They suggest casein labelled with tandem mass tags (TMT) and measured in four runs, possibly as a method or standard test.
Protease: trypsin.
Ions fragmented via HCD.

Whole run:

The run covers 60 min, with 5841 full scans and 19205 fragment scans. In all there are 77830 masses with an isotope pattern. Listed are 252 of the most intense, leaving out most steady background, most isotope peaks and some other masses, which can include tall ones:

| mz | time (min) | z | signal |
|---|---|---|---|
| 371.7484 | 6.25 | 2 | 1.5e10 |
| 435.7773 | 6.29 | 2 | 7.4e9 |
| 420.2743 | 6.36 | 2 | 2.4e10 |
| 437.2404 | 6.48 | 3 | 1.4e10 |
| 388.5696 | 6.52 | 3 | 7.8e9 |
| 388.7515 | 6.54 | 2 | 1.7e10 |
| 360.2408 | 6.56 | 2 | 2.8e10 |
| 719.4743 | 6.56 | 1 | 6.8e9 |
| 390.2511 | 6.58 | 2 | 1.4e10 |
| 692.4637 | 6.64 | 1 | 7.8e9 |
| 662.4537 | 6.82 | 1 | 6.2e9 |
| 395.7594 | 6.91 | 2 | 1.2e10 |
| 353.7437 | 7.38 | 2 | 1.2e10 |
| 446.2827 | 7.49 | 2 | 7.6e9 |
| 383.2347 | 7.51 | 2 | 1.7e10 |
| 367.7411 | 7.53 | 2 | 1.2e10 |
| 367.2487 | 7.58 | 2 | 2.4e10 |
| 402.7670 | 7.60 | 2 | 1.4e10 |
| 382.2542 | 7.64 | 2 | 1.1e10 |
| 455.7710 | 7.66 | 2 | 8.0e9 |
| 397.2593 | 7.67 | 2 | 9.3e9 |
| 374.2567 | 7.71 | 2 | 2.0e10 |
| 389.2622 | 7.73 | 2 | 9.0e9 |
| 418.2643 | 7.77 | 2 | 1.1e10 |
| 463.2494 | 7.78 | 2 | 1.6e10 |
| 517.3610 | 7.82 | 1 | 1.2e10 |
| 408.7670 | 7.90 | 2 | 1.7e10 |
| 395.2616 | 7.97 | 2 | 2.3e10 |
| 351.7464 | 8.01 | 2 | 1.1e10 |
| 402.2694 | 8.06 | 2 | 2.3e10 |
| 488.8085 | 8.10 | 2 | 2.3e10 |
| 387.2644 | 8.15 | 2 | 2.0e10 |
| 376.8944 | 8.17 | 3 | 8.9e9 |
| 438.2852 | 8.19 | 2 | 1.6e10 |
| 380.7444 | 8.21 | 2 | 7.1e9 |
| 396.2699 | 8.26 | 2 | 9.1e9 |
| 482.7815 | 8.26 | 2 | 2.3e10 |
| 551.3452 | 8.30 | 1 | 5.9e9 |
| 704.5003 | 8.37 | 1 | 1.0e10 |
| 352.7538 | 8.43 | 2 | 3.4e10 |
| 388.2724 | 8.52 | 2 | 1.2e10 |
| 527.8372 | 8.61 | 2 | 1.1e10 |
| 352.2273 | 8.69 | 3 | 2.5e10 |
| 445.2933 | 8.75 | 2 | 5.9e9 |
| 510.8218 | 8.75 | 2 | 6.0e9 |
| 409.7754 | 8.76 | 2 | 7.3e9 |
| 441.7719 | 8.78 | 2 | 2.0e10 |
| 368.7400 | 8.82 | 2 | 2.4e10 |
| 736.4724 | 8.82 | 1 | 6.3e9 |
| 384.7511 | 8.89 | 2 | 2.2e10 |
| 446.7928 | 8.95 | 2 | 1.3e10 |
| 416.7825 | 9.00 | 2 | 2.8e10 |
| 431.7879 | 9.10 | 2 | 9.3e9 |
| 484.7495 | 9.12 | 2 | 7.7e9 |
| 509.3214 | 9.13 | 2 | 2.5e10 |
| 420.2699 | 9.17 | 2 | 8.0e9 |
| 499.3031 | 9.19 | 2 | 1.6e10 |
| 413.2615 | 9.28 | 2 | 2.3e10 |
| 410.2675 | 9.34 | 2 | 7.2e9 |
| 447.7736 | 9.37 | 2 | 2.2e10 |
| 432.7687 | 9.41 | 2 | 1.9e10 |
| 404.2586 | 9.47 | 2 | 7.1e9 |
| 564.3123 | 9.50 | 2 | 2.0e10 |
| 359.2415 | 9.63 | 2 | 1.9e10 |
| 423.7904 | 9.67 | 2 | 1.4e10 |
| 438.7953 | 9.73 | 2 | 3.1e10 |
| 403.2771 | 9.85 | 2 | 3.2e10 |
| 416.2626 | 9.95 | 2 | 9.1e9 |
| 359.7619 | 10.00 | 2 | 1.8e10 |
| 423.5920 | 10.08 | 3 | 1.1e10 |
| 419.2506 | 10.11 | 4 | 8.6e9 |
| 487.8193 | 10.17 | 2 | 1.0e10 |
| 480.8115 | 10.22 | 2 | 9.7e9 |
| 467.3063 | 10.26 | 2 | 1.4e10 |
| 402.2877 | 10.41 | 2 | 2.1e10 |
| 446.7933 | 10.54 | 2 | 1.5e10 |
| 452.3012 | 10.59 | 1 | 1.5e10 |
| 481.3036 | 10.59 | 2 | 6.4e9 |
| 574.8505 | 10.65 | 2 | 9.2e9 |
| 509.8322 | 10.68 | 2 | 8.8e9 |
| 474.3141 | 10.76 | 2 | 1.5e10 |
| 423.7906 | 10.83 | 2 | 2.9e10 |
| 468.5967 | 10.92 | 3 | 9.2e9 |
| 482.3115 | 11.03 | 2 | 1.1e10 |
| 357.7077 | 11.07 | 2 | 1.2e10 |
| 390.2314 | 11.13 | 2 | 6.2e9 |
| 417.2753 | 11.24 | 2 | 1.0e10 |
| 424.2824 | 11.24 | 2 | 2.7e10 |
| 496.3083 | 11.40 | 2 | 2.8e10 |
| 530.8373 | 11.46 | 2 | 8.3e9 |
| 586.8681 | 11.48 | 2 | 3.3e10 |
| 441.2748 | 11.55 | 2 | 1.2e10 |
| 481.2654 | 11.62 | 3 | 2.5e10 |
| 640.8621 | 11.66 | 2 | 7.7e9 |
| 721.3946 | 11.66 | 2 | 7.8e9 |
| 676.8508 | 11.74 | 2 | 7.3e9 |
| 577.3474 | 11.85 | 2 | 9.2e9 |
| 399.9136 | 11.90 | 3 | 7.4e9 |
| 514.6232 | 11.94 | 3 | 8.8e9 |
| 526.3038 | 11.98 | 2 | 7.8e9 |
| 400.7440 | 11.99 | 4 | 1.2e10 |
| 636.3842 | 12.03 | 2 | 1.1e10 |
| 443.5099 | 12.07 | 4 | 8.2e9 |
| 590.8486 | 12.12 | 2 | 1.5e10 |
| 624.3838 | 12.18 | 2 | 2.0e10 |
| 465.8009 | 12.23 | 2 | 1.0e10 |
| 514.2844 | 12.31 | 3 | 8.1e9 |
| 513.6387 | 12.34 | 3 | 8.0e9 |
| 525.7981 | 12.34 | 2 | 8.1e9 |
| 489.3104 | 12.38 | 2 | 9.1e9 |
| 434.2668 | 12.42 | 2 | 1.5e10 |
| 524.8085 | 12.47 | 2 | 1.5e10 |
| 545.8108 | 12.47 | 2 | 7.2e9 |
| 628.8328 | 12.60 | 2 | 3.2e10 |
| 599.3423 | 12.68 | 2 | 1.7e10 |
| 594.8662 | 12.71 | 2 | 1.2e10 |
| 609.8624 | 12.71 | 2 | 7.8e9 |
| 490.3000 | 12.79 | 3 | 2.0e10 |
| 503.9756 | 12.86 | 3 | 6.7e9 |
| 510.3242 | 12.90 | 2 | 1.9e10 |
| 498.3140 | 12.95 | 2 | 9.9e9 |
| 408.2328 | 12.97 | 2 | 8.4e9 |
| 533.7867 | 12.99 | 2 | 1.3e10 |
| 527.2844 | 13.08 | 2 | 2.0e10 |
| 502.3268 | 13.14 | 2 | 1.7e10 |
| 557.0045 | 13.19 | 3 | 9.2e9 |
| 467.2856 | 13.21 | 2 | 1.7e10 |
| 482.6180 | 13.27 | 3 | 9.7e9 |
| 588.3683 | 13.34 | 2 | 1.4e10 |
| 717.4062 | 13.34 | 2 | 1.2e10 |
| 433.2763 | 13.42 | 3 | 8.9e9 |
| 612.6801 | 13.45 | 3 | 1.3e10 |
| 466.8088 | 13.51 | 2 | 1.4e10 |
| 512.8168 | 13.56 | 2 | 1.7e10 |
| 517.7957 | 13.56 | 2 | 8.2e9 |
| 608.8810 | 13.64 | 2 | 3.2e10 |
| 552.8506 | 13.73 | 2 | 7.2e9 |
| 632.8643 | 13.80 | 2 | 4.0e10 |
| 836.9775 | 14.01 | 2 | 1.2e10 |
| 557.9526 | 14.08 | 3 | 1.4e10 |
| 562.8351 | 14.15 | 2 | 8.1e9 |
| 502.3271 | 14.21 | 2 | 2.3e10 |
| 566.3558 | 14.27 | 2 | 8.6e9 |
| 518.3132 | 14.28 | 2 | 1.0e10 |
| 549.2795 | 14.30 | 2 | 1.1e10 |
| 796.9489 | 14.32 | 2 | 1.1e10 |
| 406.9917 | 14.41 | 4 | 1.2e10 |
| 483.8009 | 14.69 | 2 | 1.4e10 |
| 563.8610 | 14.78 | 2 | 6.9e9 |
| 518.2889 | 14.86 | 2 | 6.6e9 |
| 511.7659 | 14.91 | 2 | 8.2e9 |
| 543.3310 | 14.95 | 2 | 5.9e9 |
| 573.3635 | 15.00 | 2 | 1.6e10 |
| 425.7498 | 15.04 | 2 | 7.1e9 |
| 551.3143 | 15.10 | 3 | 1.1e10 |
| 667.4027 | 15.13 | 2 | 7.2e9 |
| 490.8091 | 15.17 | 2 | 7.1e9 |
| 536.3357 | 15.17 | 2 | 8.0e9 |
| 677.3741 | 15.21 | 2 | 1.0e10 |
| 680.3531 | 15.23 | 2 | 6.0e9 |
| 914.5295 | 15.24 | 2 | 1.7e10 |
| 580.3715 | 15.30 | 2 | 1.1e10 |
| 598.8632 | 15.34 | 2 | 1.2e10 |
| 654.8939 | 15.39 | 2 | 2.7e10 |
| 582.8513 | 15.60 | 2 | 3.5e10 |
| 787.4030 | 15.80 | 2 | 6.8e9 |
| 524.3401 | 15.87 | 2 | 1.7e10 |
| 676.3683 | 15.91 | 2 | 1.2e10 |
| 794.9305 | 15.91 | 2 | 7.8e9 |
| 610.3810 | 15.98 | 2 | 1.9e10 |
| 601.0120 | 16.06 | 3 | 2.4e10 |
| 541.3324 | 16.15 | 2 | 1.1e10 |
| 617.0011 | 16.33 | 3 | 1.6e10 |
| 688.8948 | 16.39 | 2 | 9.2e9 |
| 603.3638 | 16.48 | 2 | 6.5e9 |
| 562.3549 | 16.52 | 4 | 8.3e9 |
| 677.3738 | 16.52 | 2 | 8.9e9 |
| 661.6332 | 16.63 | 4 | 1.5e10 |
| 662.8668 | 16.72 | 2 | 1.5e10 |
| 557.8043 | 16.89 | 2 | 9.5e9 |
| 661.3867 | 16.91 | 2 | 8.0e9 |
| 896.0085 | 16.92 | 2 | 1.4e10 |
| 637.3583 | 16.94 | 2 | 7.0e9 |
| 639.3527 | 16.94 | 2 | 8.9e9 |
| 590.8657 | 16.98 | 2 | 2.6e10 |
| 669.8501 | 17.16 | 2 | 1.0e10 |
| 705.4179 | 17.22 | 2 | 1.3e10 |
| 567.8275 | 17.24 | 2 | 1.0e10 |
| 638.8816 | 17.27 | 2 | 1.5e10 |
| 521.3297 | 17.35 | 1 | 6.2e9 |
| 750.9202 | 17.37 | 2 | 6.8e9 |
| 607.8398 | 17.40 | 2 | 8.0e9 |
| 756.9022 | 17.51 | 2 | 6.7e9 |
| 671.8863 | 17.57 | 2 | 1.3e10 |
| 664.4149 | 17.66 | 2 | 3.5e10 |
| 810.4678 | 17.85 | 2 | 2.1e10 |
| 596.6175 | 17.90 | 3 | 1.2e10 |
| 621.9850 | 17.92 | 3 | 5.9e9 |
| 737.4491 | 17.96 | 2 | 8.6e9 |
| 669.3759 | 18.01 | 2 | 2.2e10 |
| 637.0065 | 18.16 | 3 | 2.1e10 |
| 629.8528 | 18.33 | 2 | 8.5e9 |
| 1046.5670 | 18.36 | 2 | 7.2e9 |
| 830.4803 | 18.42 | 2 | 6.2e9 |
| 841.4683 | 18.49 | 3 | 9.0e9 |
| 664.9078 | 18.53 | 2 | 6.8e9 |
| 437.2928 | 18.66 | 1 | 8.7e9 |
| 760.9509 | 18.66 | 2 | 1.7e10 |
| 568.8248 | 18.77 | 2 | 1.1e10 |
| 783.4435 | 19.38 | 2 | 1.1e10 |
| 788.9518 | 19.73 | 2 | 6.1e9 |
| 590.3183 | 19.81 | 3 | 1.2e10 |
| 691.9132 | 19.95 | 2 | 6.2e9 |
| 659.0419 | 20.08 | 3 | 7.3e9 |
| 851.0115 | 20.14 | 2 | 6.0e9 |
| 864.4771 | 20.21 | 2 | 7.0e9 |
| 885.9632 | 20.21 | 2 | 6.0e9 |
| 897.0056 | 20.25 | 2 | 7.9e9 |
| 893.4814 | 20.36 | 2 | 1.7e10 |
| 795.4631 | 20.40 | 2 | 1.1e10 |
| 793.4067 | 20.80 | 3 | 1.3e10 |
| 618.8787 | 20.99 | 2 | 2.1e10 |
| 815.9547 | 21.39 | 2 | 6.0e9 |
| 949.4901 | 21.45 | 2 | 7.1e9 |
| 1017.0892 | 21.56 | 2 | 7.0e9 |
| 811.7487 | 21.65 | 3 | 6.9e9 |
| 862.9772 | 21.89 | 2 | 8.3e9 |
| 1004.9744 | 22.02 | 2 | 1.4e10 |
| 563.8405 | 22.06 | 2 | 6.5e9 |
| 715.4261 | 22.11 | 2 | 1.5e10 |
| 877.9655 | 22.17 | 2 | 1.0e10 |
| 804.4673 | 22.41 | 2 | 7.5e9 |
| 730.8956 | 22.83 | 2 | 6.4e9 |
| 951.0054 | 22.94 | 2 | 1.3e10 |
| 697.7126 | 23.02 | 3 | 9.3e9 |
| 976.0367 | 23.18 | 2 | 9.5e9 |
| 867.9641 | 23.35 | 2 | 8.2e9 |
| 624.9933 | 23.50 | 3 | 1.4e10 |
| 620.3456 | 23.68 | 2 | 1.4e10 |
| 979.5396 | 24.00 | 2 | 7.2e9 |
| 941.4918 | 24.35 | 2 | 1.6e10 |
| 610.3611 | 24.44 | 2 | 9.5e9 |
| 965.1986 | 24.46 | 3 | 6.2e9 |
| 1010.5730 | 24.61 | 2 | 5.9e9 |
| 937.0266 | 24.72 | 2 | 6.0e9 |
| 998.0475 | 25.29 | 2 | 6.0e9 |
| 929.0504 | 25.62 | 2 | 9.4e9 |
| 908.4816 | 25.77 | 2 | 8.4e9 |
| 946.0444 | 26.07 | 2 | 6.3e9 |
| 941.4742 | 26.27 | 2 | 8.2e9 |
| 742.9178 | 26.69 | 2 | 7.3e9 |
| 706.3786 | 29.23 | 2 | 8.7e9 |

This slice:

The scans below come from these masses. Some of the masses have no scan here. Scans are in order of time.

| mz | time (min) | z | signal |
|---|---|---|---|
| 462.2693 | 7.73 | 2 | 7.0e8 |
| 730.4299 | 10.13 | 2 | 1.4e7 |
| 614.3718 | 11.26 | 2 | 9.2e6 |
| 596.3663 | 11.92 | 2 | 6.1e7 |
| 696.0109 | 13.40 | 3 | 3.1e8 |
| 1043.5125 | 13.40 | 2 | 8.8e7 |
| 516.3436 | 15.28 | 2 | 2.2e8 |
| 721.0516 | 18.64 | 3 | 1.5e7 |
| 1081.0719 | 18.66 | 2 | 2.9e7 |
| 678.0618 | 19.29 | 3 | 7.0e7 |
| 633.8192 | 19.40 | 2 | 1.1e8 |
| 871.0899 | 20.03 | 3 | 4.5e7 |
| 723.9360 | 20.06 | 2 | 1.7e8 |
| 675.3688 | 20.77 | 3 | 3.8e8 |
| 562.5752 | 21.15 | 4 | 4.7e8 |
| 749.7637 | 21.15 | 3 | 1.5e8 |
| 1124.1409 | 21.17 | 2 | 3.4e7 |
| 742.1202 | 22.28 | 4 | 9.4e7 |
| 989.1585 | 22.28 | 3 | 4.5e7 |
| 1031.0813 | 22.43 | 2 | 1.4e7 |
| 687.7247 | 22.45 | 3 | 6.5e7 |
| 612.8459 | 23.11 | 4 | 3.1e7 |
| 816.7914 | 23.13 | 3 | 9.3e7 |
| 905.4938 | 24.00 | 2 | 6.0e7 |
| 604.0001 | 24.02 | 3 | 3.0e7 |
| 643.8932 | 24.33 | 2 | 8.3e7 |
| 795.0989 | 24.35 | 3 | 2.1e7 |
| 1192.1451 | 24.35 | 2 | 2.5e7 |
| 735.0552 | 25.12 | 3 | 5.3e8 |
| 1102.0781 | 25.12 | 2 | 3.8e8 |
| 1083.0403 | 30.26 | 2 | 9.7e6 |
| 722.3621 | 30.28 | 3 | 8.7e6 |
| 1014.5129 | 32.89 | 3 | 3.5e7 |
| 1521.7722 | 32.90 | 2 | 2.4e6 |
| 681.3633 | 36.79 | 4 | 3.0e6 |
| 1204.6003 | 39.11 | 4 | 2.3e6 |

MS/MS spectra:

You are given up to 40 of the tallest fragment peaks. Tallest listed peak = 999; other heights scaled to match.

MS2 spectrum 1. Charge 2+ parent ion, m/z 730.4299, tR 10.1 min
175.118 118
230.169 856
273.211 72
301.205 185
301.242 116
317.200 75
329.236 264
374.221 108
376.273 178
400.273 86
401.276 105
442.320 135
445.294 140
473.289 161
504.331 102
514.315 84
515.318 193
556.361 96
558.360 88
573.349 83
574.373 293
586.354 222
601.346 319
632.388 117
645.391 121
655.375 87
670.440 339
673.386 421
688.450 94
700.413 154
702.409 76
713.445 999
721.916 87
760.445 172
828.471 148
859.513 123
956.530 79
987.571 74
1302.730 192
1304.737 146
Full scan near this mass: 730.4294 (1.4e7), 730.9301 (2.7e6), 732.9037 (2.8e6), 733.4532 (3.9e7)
Call: [TMT6plex]-SGVQVQQQK[TMT6plex]
Confidence: 99%
Peaks accounted for:
  230.169 intact tag
  317.200 b1
  374.221 b2
  376.273 y1
  445.294 a3
  473.289 b3
  504.331 y2
  573.349 a4
  601.346 b4
  632.388 y3
  700.413 b5
  721.916 parent-NH3(2+)
  760.445 y4
  828.471 b6
  859.513 y5
  956.530 b7
  987.571 y6

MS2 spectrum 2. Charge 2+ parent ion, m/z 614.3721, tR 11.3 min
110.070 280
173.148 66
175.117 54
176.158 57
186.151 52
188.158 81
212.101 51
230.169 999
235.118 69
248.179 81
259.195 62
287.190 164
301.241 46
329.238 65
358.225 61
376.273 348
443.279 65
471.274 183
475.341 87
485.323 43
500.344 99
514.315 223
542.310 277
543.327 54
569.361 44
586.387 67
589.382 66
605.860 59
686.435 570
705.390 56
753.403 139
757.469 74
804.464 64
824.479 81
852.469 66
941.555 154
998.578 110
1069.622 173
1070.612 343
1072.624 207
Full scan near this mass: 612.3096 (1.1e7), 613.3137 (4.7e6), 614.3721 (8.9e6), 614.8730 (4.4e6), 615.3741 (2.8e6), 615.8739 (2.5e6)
Call: [TMT6plex]-GPSAPNVK[TMT6plex]
Confidence: 99%
Peaks accounted for:
  230.169 intact tag
  259.195 a1
  287.190 b1
  376.273 y1
  443.279 a3
  471.274 b3
  475.341 y2
  514.315 a4
  542.310 b4
  589.382 y3
  605.860 parent-NH3(2+)
  686.435 y4
  753.403 b6
  757.469 y5
  824.479 a7
  852.469 b7
  941.555 y7

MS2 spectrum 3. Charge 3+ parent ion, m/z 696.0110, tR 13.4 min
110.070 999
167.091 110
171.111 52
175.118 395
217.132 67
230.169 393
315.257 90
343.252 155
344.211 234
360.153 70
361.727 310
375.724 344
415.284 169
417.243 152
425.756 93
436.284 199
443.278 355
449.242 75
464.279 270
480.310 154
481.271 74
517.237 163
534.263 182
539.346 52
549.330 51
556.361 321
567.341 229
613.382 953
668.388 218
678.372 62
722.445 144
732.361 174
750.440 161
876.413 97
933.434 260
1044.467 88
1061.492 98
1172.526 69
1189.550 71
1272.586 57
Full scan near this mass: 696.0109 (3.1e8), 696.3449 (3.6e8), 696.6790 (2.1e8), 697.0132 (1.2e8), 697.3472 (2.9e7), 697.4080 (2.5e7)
Call: [TMT6plex]-NVLGHM[Oxidation]QQGGSPTPFDR
Confidence: 99%
Peaks accounted for:
  110.070 imm(H)
  171.111 internal LG
  175.118 y1
  230.169 intact tag
  344.211 b1
  360.153 internal PFD
  375.724 b5(2+)
  415.284 a2
  443.278 b2
  449.242 b6(2+)
  517.237 y4-NH3
  534.263 y4
  556.361 b3
  613.382 b4
  722.445 a5
  732.361 y6
  750.440 b5
  876.413 y8
  933.434 y9
  1044.467 y10-NH3
  1061.492 y10
  1172.526 y11-NH3
  1189.550 y11
  1272.586 y12-CH4SO

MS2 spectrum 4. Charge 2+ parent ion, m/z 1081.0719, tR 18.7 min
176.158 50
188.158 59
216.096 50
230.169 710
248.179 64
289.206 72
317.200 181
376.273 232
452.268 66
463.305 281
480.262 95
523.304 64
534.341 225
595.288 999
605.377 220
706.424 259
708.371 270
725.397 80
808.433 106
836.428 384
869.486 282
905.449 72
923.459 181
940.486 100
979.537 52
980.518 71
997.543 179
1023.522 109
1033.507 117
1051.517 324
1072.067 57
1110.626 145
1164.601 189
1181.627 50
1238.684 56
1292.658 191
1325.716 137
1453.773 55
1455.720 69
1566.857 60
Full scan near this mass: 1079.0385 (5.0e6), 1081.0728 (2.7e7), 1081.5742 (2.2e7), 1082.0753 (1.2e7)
Call: [TMT6plex]-SYDLQSQLQYTAASK[TMT6plex]
Confidence: 99%
Peaks accounted for:
  216.096 internal QS
  230.169 intact tag
  289.206 a1
  317.200 b1
  376.273 y1
  452.268 a2
  463.305 y2
  480.262 b2
  534.341 y3
  595.288 b3
  605.377 y4
  706.424 y5
  708.371 b4
  808.433 a5
  836.428 b5
  869.486 y6
  905.449 b6-H2O
  923.459 b6
  979.537 y7-H2O
  980.518 y7-NH3
  997.543 y7
  1023.522 a7
  1033.507 b7-H2O
  1051.517 b7
  1072.067 parent-H2O(2+)
  1110.626 y8
  1164.601 b8
  1238.684 y9
  1292.658 b9
  1325.716 y10
  1453.773 y11
  1455.720 b10
  1566.857 y12

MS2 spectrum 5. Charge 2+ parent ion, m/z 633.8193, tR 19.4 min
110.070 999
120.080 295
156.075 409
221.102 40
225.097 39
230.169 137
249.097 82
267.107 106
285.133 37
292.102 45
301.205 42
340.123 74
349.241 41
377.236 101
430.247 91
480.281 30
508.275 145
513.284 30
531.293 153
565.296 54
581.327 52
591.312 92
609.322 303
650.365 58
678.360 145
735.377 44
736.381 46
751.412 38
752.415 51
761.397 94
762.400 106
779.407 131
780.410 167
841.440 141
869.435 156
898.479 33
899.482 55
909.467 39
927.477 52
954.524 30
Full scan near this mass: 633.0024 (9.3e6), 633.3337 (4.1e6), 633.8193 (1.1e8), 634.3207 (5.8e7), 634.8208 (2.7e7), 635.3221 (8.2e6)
Call: [TMT6plex]-FMTPYIEH
Confidence: 98%
Peaks accounted for:
  110.070 imm(H)
  120.080 imm(F)
  156.075 y1
  230.169 intact tag
  267.107 y2-H2O
  349.241 a1
  377.236 b1
  480.281 a2
  508.275 b2
  581.327 a3
  591.312 b3-H2O
  609.322 b3
  841.440 a5
  869.435 b5

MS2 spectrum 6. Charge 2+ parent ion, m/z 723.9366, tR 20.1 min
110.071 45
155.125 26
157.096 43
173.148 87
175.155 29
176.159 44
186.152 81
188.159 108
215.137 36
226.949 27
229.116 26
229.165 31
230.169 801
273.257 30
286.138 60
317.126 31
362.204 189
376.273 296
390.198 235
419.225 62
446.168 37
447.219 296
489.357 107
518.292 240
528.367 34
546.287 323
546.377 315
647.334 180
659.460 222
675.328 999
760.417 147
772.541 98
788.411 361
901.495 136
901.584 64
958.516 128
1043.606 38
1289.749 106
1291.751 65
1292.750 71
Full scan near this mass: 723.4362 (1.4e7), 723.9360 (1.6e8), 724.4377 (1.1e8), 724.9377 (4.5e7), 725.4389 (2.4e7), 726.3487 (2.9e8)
Call: [TMT6plex]-C[Carbamidomethyl]GVEIIGLK[TMT6plex]
Confidence: 99%
Peaks accounted for:
  157.096 internal GV
  229.116 internal VE
  230.169 intact tag
  286.138 internal GVE
  362.204 a1
  376.273 y1
  390.198 b1
  419.225 a2
  447.219 b2
  489.357 y2
  518.292 a3
  528.367 y3-H2O
  546.287 b3
  546.377 y3
  647.334 a4
  659.460 y4
  675.328 b4
  760.417 a5
  772.541 y5
  788.411 b5
  901.495 b6
  901.584 y6
  958.516 b7

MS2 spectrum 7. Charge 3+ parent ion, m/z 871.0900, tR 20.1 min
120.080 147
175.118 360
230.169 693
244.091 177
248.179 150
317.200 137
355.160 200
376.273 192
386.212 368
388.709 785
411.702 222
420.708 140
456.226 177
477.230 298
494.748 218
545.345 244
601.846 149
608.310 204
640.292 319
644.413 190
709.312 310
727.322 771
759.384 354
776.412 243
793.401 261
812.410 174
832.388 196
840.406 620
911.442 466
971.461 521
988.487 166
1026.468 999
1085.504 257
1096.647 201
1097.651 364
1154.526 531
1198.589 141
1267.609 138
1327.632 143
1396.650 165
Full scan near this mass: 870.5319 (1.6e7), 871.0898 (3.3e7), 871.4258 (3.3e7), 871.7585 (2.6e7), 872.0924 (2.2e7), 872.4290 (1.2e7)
Call: [TMT6plex]-SC[Carbamidomethyl]YSLADQLELNPDFSRPNR
Confidence: 99%
Peaks accounted for:
  120.080 imm(F)
  175.118 y1
  230.169 intact tag
  244.091 internal DQ
  317.200 b1
  386.212 y3
  388.709 y6(2+)
  477.230 b2
  494.748 y8(2+)
  608.310 y10(2+)
  640.292 b3
  709.312 b4-H2O
  727.322 b4
  759.384 y6-NH3
  776.412 y6
  793.401 y13(2+)
  812.410 a5
  840.406 b5
  911.442 b6
  971.461 y8-NH3
  988.487 y8
  1026.468 b7
  1085.504 y9-NH3
  1154.526 b8
  1198.589 y10-NH3
  1267.609 b9
  1327.632 y11-NH3
  1396.650 b10

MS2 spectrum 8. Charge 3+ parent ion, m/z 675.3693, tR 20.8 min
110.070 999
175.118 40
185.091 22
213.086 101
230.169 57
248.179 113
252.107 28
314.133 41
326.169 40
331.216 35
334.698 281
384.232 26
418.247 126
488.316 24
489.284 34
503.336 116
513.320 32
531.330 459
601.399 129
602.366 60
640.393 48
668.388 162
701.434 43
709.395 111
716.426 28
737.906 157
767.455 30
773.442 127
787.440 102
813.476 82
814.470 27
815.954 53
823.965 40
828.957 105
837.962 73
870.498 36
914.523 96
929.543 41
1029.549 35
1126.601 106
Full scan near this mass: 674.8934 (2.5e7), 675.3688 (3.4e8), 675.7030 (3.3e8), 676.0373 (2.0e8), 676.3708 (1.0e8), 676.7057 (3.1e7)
Call: [TMT6plex]-TSIHVMPDTPDILLSR
Confidence: 99%
Peaks accounted for:
  110.070 imm(H)
  175.118 y1
  185.091 internal PD-CO
  213.086 internal PD
  230.169 intact tag
  314.133 internal PDT
  326.169 internal PDI
  331.216 b1
  334.698 b4(2+)
  384.232 b5(2+)
  418.247 b2
  488.316 y4
  503.336 a3
  513.320 b3-H2O
  531.330 b3
  601.399 y5
  640.393 a4
  668.388 b4
  716.426 y6
  767.455 b5
  813.476 y7
  914.523 y8
  1029.549 y9
  1126.601 y10

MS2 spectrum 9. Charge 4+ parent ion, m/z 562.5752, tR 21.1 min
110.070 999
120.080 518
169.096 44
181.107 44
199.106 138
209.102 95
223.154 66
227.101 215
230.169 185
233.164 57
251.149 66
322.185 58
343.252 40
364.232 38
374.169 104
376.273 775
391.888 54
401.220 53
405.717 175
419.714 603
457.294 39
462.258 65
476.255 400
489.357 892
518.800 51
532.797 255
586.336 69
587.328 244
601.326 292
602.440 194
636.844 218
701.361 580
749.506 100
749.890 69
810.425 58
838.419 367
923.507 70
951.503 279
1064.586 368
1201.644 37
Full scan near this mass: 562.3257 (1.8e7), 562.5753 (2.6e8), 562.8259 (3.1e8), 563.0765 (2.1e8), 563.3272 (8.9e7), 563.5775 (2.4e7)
Call: [TMT6plex]-LNEDHLLHAPEFIIK[TMT6plex]
Confidence: 99%
Peaks accounted for:
  110.070 imm(H)
  120.080 imm(F)
  169.096 internal AP
  181.107 internal HA-CO
  199.106 internal PE-CO
  209.102 internal HA
  223.154 internal HL-CO
  227.101 internal PE
  230.169 intact tag
  251.149 internal HL
  322.185 internal LHA
  343.252 b1
  364.232 internal HLL
  374.169 internal PEF
  376.273 y1
  401.220 b8(3+)
  419.714 b5(2+)
  457.294 b2
  476.255 b6(2+)
  489.357 y2
  532.797 b7(2+)
  586.336 b3
  601.326 b8(2+)
  602.440 y3
  636.844 b9(2+)
  701.361 b4
  749.506 y4
  749.890 b11(2+)
  810.425 a5
  838.419 b5
  923.507 a6
  951.503 b6
  1064.586 b7
  1201.644 b8

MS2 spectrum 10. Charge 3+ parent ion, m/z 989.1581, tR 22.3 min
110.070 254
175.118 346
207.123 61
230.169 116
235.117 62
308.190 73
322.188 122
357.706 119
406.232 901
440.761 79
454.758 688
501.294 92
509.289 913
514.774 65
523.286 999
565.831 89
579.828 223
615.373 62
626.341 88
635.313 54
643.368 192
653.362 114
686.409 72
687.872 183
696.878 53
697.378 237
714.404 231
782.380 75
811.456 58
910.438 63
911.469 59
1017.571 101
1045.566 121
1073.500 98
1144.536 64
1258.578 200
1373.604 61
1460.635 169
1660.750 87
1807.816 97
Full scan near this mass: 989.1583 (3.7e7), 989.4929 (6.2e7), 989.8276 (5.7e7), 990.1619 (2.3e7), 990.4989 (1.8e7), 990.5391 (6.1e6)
Call: [TMT6plex]-RQEAPPHIFSISDNAYQFMLTDR
Confidence: 99%
Peaks accounted for:
  110.070 imm(H)
  175.118 y1
  207.123 internal PH-CO
  230.169 intact tag
  235.117 internal PH
  322.188 b3(2+)
  357.706 b4(2+)
  406.232 b5(2+)
  454.758 b6(2+)
  514.774 b7-NH3(2+)
  523.286 b7(2+)
  579.828 b8(2+)
  615.373 a3
  626.341 b3-NH3
  635.313 y5
  643.368 b3
  653.362 b9(2+)
  686.409 a4
  687.872 b10-H2O(2+)
  696.878 b10(2+)
  697.378 b4-NH3
  714.404 b4
  782.380 y6
  811.456 b5
  910.438 y7
  911.469 b14(2+)
  1017.571 a7
  1045.566 b7
  1073.500 y8
  1144.536 y9
  1258.578 y10
  1373.604 y11
  1460.635 y12
  1660.750 y14
  1807.816 y15

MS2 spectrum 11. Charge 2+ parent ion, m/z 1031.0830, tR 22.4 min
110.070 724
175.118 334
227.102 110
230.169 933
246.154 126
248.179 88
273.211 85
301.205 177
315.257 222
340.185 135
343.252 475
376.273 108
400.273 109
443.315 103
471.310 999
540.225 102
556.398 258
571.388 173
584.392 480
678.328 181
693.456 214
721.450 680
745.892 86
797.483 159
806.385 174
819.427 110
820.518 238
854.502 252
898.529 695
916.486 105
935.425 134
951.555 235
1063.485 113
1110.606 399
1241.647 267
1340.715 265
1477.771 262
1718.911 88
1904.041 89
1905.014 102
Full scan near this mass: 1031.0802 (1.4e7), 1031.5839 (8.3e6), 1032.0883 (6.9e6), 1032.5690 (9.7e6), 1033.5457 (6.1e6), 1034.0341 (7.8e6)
Call: [TMT6plex]-IQIHVMPDTPEIVLAR
Confidence: 99%
Peaks accounted for:
  110.070 imm(H)
  175.118 y1
  227.102 internal PE
  230.169 intact tag
  246.154 y2
  315.257 a1
  340.185 internal PEI
  343.252 b1
  443.315 a2
  471.310 b2
  540.225 internal PDTPE
  556.398 a3
  571.388 y5
  584.392 b3
  693.456 a4
  721.450 b4
  745.892 b11(2+)
  797.483 y7
  820.518 b5
  898.529 y8
  951.555 b6
  1110.606 y10
  1241.647 y11
  1340.715 y12
  1477.771 y13
  1718.911 y15

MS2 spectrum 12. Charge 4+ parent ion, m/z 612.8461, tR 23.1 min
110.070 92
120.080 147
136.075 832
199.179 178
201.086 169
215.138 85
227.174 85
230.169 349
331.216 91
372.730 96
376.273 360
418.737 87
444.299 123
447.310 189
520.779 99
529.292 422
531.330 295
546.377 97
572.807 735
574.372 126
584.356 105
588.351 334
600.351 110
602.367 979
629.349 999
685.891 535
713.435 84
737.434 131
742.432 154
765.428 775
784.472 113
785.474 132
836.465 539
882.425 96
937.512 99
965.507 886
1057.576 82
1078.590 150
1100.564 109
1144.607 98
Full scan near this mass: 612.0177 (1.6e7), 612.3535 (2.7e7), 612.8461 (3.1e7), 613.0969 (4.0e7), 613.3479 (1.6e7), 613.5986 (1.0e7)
Call: [TMT6plex]-TISAYAELIISPSERPDK[TMT6plex]
Confidence: 99%
Peaks accounted for:
  136.075 imm(Y)
  199.179 internal LI-CO
  201.086 internal AE
  227.174 internal LI
  230.169 intact tag
  331.216 b1
  372.730 y4(2+)
  376.273 y1
  444.299 b2
  520.779 y7-NH3(2+)
  529.292 y7(2+)
  531.330 b3
  572.807 y8(2+)
  574.372 a4
  584.356 b4-H2O
  588.351 y3
  602.367 b4
  629.349 y9(2+)
  685.891 y10(2+)
  737.434 a5
  742.432 y11(2+)
  765.428 b5
  836.465 b6
  937.512 a7
  965.507 b7
  1057.576 y7
  1078.590 b8
  1144.607 y8
Probably co-isolated: [TMT6plex]-AEIGIAMGSGTAVAK[TMT6plex]/3 at m/z 612.02, with y2 447.310, y3 546.377, b4 600.351, b5 713.435, b6 784.472

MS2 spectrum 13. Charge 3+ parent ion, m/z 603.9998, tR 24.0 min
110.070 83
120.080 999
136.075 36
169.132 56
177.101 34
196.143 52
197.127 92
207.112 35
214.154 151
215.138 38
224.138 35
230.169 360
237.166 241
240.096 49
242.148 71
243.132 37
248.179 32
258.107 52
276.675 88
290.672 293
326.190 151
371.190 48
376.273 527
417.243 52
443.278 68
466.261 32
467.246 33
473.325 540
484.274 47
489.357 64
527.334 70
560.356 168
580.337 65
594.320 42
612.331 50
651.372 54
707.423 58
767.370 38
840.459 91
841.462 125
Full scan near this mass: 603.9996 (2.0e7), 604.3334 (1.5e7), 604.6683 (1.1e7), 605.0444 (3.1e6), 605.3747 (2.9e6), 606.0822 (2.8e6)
Call: QIIEQLSSGFFSPK[TMT6plex]
Confidence: 98%
Peaks accounted for:
  120.080 imm(F)
  214.154 a2
  215.138 internal IE-CO
  224.138 b2-H2O
  230.169 intact tag
  237.166 y2(2+)
  240.096 internal EQ-H2O
  242.148 b2
  243.132 internal IE
  258.107 internal EQ
  371.190 internal IEQ
  376.273 y1
  466.261 b4-H2O
  467.246 b4-NH3
  473.325 y2
  484.274 b4
  560.356 y3
  594.320 b5-H2O
  612.331 b5
  707.423 y4
  841.462 y13(2+)

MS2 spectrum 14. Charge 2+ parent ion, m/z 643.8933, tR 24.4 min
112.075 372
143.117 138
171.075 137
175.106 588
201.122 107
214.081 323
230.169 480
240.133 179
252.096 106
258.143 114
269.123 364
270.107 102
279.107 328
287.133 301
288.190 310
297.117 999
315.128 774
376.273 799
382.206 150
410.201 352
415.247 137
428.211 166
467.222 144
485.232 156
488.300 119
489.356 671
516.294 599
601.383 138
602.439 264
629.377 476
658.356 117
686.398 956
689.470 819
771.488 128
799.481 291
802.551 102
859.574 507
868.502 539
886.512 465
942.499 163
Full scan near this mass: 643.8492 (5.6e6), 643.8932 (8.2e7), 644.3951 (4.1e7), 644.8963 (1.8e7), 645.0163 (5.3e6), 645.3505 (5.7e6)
Call: no peptide assigned

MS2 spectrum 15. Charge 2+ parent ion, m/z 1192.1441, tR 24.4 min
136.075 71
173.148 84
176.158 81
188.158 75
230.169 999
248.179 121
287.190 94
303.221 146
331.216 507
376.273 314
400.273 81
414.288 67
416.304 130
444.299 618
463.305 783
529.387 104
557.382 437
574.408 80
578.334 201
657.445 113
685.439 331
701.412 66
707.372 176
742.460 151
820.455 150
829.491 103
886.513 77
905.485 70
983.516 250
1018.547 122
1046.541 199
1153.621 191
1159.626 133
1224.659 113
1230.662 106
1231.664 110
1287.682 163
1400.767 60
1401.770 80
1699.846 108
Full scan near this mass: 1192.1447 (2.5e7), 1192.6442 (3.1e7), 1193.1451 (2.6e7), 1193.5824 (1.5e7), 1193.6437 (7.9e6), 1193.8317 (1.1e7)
Call: [TMT6plex]-TLLQGSGC[Carbamidomethyl]LAGIYLEDSK[TMT6plex]
Confidence: 99%
Peaks accounted for:
  136.075 imm(Y)
  230.169 intact tag
  303.221 a1
  331.216 b1
  376.273 y1
  416.304 a2
  444.299 b2
  463.305 y2
  529.387 a3
  557.382 b3
  578.334 y3
  657.445 a4
  685.439 b4
  707.372 y4
  742.460 b5
  820.455 y5
  829.491 b6
  886.513 b7
  983.516 y6
  1018.547 a8
  1046.541 b8
  1153.621 y8
  1159.626 b9
  1224.659 y9
  1230.662 b10
  1231.664 b10+i
  1287.682 b11
  1400.767 b12
  1401.770 b12+i

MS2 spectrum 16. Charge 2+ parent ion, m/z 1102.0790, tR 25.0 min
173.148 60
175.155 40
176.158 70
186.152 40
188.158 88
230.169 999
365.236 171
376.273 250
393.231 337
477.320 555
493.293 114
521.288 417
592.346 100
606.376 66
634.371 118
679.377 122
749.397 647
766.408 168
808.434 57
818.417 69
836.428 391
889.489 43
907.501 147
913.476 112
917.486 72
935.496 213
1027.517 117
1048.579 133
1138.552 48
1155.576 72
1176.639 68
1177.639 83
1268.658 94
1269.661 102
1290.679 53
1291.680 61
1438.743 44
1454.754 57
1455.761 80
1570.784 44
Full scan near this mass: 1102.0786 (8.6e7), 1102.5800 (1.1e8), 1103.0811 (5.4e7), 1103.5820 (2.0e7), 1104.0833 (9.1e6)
Call: [TMT6plex]-YQLDSVLQNFSSDTK[TMT6plex]
Confidence: 99%
Peaks accounted for:
  230.169 intact tag
  365.236 a1
  376.273 y1
  393.231 b1
  477.320 y2
  493.293 a2
  521.288 b2
  592.346 y3
  606.376 a3
  634.371 b3
  679.377 y4
  749.397 b4
  766.408 y5
  808.434 a5
  818.417 b5-H2O
  836.428 b5
  907.501 a6
  913.476 y6
  917.486 b6-H2O
  935.496 b6
  1027.517 y7
  1048.579 b7
  1138.552 y8-NH3
  1155.576 y8
  1176.639 b8
  1177.639 b8+i
  1268.658 y9
  1269.661 y9+i
  1290.679 b9
  1291.680 b9+i
  1454.754 y11
  1455.761 y11+i

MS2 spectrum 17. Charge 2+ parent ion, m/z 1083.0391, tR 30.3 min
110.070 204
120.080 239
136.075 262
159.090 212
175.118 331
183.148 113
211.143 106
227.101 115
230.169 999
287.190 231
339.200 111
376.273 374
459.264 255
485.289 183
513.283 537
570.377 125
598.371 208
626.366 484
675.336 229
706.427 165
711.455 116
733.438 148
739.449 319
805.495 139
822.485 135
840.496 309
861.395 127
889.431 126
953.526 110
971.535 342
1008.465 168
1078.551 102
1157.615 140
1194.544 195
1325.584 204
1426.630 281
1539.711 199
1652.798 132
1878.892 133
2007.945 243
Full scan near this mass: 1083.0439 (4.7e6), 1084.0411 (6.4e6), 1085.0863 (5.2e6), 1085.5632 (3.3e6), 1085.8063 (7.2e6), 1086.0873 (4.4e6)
Call: [TMT6plex]-GPELLTMWFGESEANVR
Confidence: 99%
Peaks accounted for:
  120.080 imm(F)
  159.090 imm(W)
  175.118 y1
  227.101 internal PE
  230.169 intact tag
  287.190 b1
  459.264 y4
  485.289 a3
  513.283 b3
  598.371 a4
  626.366 b4
  675.336 y6
  711.455 a5
  739.449 b5
  822.485 b6-H2O
  840.496 b6
  861.395 y8
  953.526 b7-H2O
  971.535 b7
  1008.465 y9
  1157.615 b8
  1194.544 y10
  1325.584 y11
  1426.630 y12
  1539.711 y13
  1652.798 y14
  1878.892 y16

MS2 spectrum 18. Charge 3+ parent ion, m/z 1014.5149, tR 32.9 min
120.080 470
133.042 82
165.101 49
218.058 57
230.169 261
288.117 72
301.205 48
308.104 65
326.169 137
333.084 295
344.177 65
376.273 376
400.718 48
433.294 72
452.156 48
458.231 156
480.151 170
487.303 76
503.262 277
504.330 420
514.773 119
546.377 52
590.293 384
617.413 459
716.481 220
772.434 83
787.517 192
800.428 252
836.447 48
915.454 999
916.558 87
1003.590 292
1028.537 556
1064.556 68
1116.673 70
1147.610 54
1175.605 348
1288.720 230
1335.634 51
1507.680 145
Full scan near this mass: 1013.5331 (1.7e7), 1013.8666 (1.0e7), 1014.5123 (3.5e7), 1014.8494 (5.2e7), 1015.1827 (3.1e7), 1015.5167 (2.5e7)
Call: [TMT6plex]-ASDSPIDLFC[Carbamidomethyl]GDFVGDISEAVIQK[TMT6plex]
Confidence: 99%
Peaks accounted for:
  120.080 imm(F)
  133.042 imm(C(cam))
  218.058 internal C[Carbamidomethyl]G
  230.169 intact tag
  288.117 internal SEA
  301.205 b1
  308.104 internal FC[Carbamidomethyl]
  326.169 internal PID
  333.084 internal C[Carbamidomethyl]GD
  376.273 y1
  480.151 internal FC[Carbamidomethyl]GD
  487.303 y2-NH3
  503.262 b3
  504.330 y2
  590.293 b4
  617.413 y3
  716.481 y4
  772.434 a6
  787.517 y5
  800.428 b6
  915.454 b7
  916.558 y6
  1003.590 y7
  1028.537 b8
  1116.673 y8
  1147.610 a9
  1175.605 b9
  1288.720 y10
  1335.634 b10
  1507.680 b12

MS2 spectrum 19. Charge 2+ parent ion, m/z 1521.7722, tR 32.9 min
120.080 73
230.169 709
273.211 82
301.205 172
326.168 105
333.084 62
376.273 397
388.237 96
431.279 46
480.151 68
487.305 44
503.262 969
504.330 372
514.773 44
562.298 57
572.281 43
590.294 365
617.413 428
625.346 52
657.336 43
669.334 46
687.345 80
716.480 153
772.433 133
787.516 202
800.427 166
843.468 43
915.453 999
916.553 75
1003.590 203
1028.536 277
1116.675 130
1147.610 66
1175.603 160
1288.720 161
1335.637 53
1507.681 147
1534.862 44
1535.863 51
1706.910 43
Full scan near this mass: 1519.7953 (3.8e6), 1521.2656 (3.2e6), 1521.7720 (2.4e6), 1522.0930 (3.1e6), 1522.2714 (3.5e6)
Call: [TMT6plex]-ASDSPIDLFC[Carbamidomethyl]GDFVGDISEAVIQK[TMT6plex] picked at isotope +1
Confidence: 99%
Peaks accounted for:
  120.080 imm(F)
  230.169 intact tag
  273.211 a1
  301.205 b1
  326.168 internal PID
  333.084 internal C[Carbamidomethyl]GD
  376.273 y1
  388.237 b2
  480.151 internal FC[Carbamidomethyl]GD
  487.305 y2-NH3
  503.262 b3
  504.330 y2
  562.298 a4
  572.281 b4-H2O
  590.294 b4
  617.413 y3
  669.334 b5-H2O
  687.345 b5
  716.480 y4
  772.433 a6
  787.516 y5
  800.427 b6
  915.453 b7
  916.553 y6
  1003.590 y7
  1028.536 b8
  1116.675 y8
  1147.610 a9
  1175.603 b9
  1288.720 y10
  1335.637 b10
  1507.681 b12
  1534.862 y12
  1535.863 y12+i
  1706.910 y14

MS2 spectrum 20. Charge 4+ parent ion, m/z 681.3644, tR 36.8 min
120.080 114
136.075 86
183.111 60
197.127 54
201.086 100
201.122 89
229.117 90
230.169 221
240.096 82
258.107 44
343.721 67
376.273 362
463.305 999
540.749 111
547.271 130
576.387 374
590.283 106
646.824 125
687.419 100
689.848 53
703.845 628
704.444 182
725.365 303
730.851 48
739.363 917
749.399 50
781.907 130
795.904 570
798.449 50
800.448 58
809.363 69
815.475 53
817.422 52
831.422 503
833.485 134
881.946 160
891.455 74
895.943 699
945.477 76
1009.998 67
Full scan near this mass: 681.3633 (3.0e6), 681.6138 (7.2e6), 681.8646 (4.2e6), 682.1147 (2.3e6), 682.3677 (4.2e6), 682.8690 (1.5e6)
Call: [TMT6plex]-AMDFDRDVLNALAEVEQLSK[TMT6plex]
Confidence: 99%
Peaks accounted for:
  120.080 imm(F)
  183.111 internal LS-H2O
  201.086 internal AE
  201.122 internal LS
  229.117 internal EV
  230.169 intact tag
  240.096 internal EQ-H2O
  258.107 internal EQ
  343.721 y4-H2O(2+)
  376.273 y1
  463.305 y2
  540.749 b7(2+)
  547.271 b3
  576.387 y3
  590.283 b8(2+)
  646.824 b9(2+)
  687.419 y4-NH3
  703.845 b10(2+)
  704.444 y4
  730.851 b11-NH3(2+)
  739.363 b11(2+)
  795.904 b12(2+)
  809.363 b5
  815.475 y5-H2O
  831.422 b13(2+)
  833.485 y5
  895.943 b14(2+)
  945.477 b15(2+)
  1009.998 b16(2+)

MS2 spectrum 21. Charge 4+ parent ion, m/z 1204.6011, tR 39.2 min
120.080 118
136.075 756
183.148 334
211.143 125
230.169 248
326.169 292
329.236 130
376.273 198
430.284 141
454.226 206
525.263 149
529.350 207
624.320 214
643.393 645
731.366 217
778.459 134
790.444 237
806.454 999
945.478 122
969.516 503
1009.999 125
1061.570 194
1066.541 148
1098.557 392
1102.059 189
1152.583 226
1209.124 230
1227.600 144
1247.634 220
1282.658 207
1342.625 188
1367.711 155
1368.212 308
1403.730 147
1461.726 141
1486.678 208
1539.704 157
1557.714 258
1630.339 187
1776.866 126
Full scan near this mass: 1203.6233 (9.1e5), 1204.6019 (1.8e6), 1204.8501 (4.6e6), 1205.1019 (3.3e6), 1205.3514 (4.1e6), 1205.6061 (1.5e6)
Call: [TMT6plex]-VTVNYYEEDGSAPIDQAGLFLTAIEISLDVDADRDGEVEK[TMT6plex]
Confidence: 99%
Peaks accounted for:
  120.080 imm(F)
  136.075 imm(Y)
  183.148 internal PI-CO
  211.143 internal PI
  230.169 intact tag
  326.169 internal PID
  329.236 b1
  376.273 y1
  430.284 b2
  454.226 internal PIDQ
  525.263 internal PIDQA
  529.350 b3
  624.320 y9(2+)
  643.393 b4
  731.366 y11(2+)
  778.459 a5
  790.444 y5
  806.454 b5
  945.478 y15(2+)
  969.516 b6
  1009.999 y16(2+)
  1061.570 y7
  1066.541 y17(2+)
  1098.557 b7
  1102.059 y18(2+)
  1152.583 y19(2+)
  1209.124 y20(2+)
  1227.600 b8
  1247.634 y9
  1282.658 y21(2+)
  1342.625 b9
  1367.711 y23(2+)
  1368.212 y23(2+)+i
  1461.726 y11
  1486.678 b11
  1539.704 b12-H2O
  1557.714 b12
  1776.866 y14

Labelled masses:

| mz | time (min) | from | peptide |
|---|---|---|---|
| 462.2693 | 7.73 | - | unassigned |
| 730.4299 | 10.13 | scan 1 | [TMT6plex]-SGVQVQQQK[TMT6plex] |
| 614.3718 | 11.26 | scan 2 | [TMT6plex]-GPSAPNVK[TMT6plex] |
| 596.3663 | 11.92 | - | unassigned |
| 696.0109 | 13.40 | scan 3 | [TMT6plex]-NVLGHM[Oxidation]QQGGSPTPFDR |
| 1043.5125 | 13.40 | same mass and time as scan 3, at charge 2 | [TMT6plex]-NVLGHM[Oxidation]QQGGSPTPFDR |
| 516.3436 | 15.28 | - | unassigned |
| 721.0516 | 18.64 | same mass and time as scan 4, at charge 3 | [TMT6plex]-SYDLQSQLQYTAASK[TMT6plex] |
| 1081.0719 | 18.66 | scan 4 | [TMT6plex]-SYDLQSQLQYTAASK[TMT6plex] |
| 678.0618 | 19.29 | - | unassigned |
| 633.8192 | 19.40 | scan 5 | [TMT6plex]-FMTPYIEH |
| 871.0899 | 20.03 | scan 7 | [TMT6plex]-SC[Carbamidomethyl]YSLADQLELNPDFSRPNR |
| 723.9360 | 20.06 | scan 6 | [TMT6plex]-C[Carbamidomethyl]GVEIIGLK[TMT6plex] |
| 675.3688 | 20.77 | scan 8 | [TMT6plex]-TSIHVMPDTPDILLSR |
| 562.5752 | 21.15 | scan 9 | [TMT6plex]-LNEDHLLHAPEFIIK[TMT6plex] |
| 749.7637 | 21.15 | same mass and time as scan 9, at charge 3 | [TMT6plex]-LNEDHLLHAPEFIIK[TMT6plex] |
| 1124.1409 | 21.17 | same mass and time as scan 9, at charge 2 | [TMT6plex]-LNEDHLLHAPEFIIK[TMT6plex] |
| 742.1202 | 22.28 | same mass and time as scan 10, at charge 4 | [TMT6plex]-RQEAPPHIFSISDNAYQFMLTDR |
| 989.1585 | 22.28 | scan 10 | [TMT6plex]-RQEAPPHIFSISDNAYQFMLTDR |
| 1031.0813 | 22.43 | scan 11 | [TMT6plex]-IQIHVMPDTPEIVLAR |
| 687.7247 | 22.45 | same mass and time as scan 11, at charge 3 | [TMT6plex]-IQIHVMPDTPEIVLAR |
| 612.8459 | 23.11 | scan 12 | [TMT6plex]-TISAYAELIISPSERPDK[TMT6plex] |
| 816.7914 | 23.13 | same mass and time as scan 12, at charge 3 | [TMT6plex]-TISAYAELIISPSERPDK[TMT6plex] |
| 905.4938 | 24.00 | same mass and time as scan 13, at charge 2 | QIIEQLSSGFFSPK[TMT6plex] |
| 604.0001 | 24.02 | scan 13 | QIIEQLSSGFFSPK[TMT6plex] |
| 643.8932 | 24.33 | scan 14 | unassigned |
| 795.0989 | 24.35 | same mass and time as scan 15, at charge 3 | [TMT6plex]-TLLQGSGC[Carbamidomethyl]LAGIYLEDSK[TMT6plex] |
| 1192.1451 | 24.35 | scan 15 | [TMT6plex]-TLLQGSGC[Carbamidomethyl]LAGIYLEDSK[TMT6plex] |
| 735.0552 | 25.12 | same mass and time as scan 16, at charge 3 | [TMT6plex]-YQLDSVLQNFSSDTK[TMT6plex] |
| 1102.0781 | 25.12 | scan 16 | [TMT6plex]-YQLDSVLQNFSSDTK[TMT6plex] |
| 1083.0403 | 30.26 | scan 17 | [TMT6plex]-GPELLTMWFGESEANVR |
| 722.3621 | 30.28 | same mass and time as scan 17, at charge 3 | [TMT6plex]-GPELLTMWFGESEANVR |
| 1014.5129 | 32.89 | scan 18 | [TMT6plex]-ASDSPIDLFC[Carbamidomethyl]GDFVGDISEAVIQK[TMT6plex] |
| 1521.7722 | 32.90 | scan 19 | [TMT6plex]-ASDSPIDLFC[Carbamidomethyl]GDFVGDISEAVIQK[TMT6plex] picked at isotope +1 |
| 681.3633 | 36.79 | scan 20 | [TMT6plex]-AMDFDRDVLNALAEVEQLSK[TMT6plex] |
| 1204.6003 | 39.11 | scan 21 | [TMT6plex]-VTVNYYEEDGSAPIDQAGLFLTAIEISLDVDADRDGEVEK[TMT6plex] |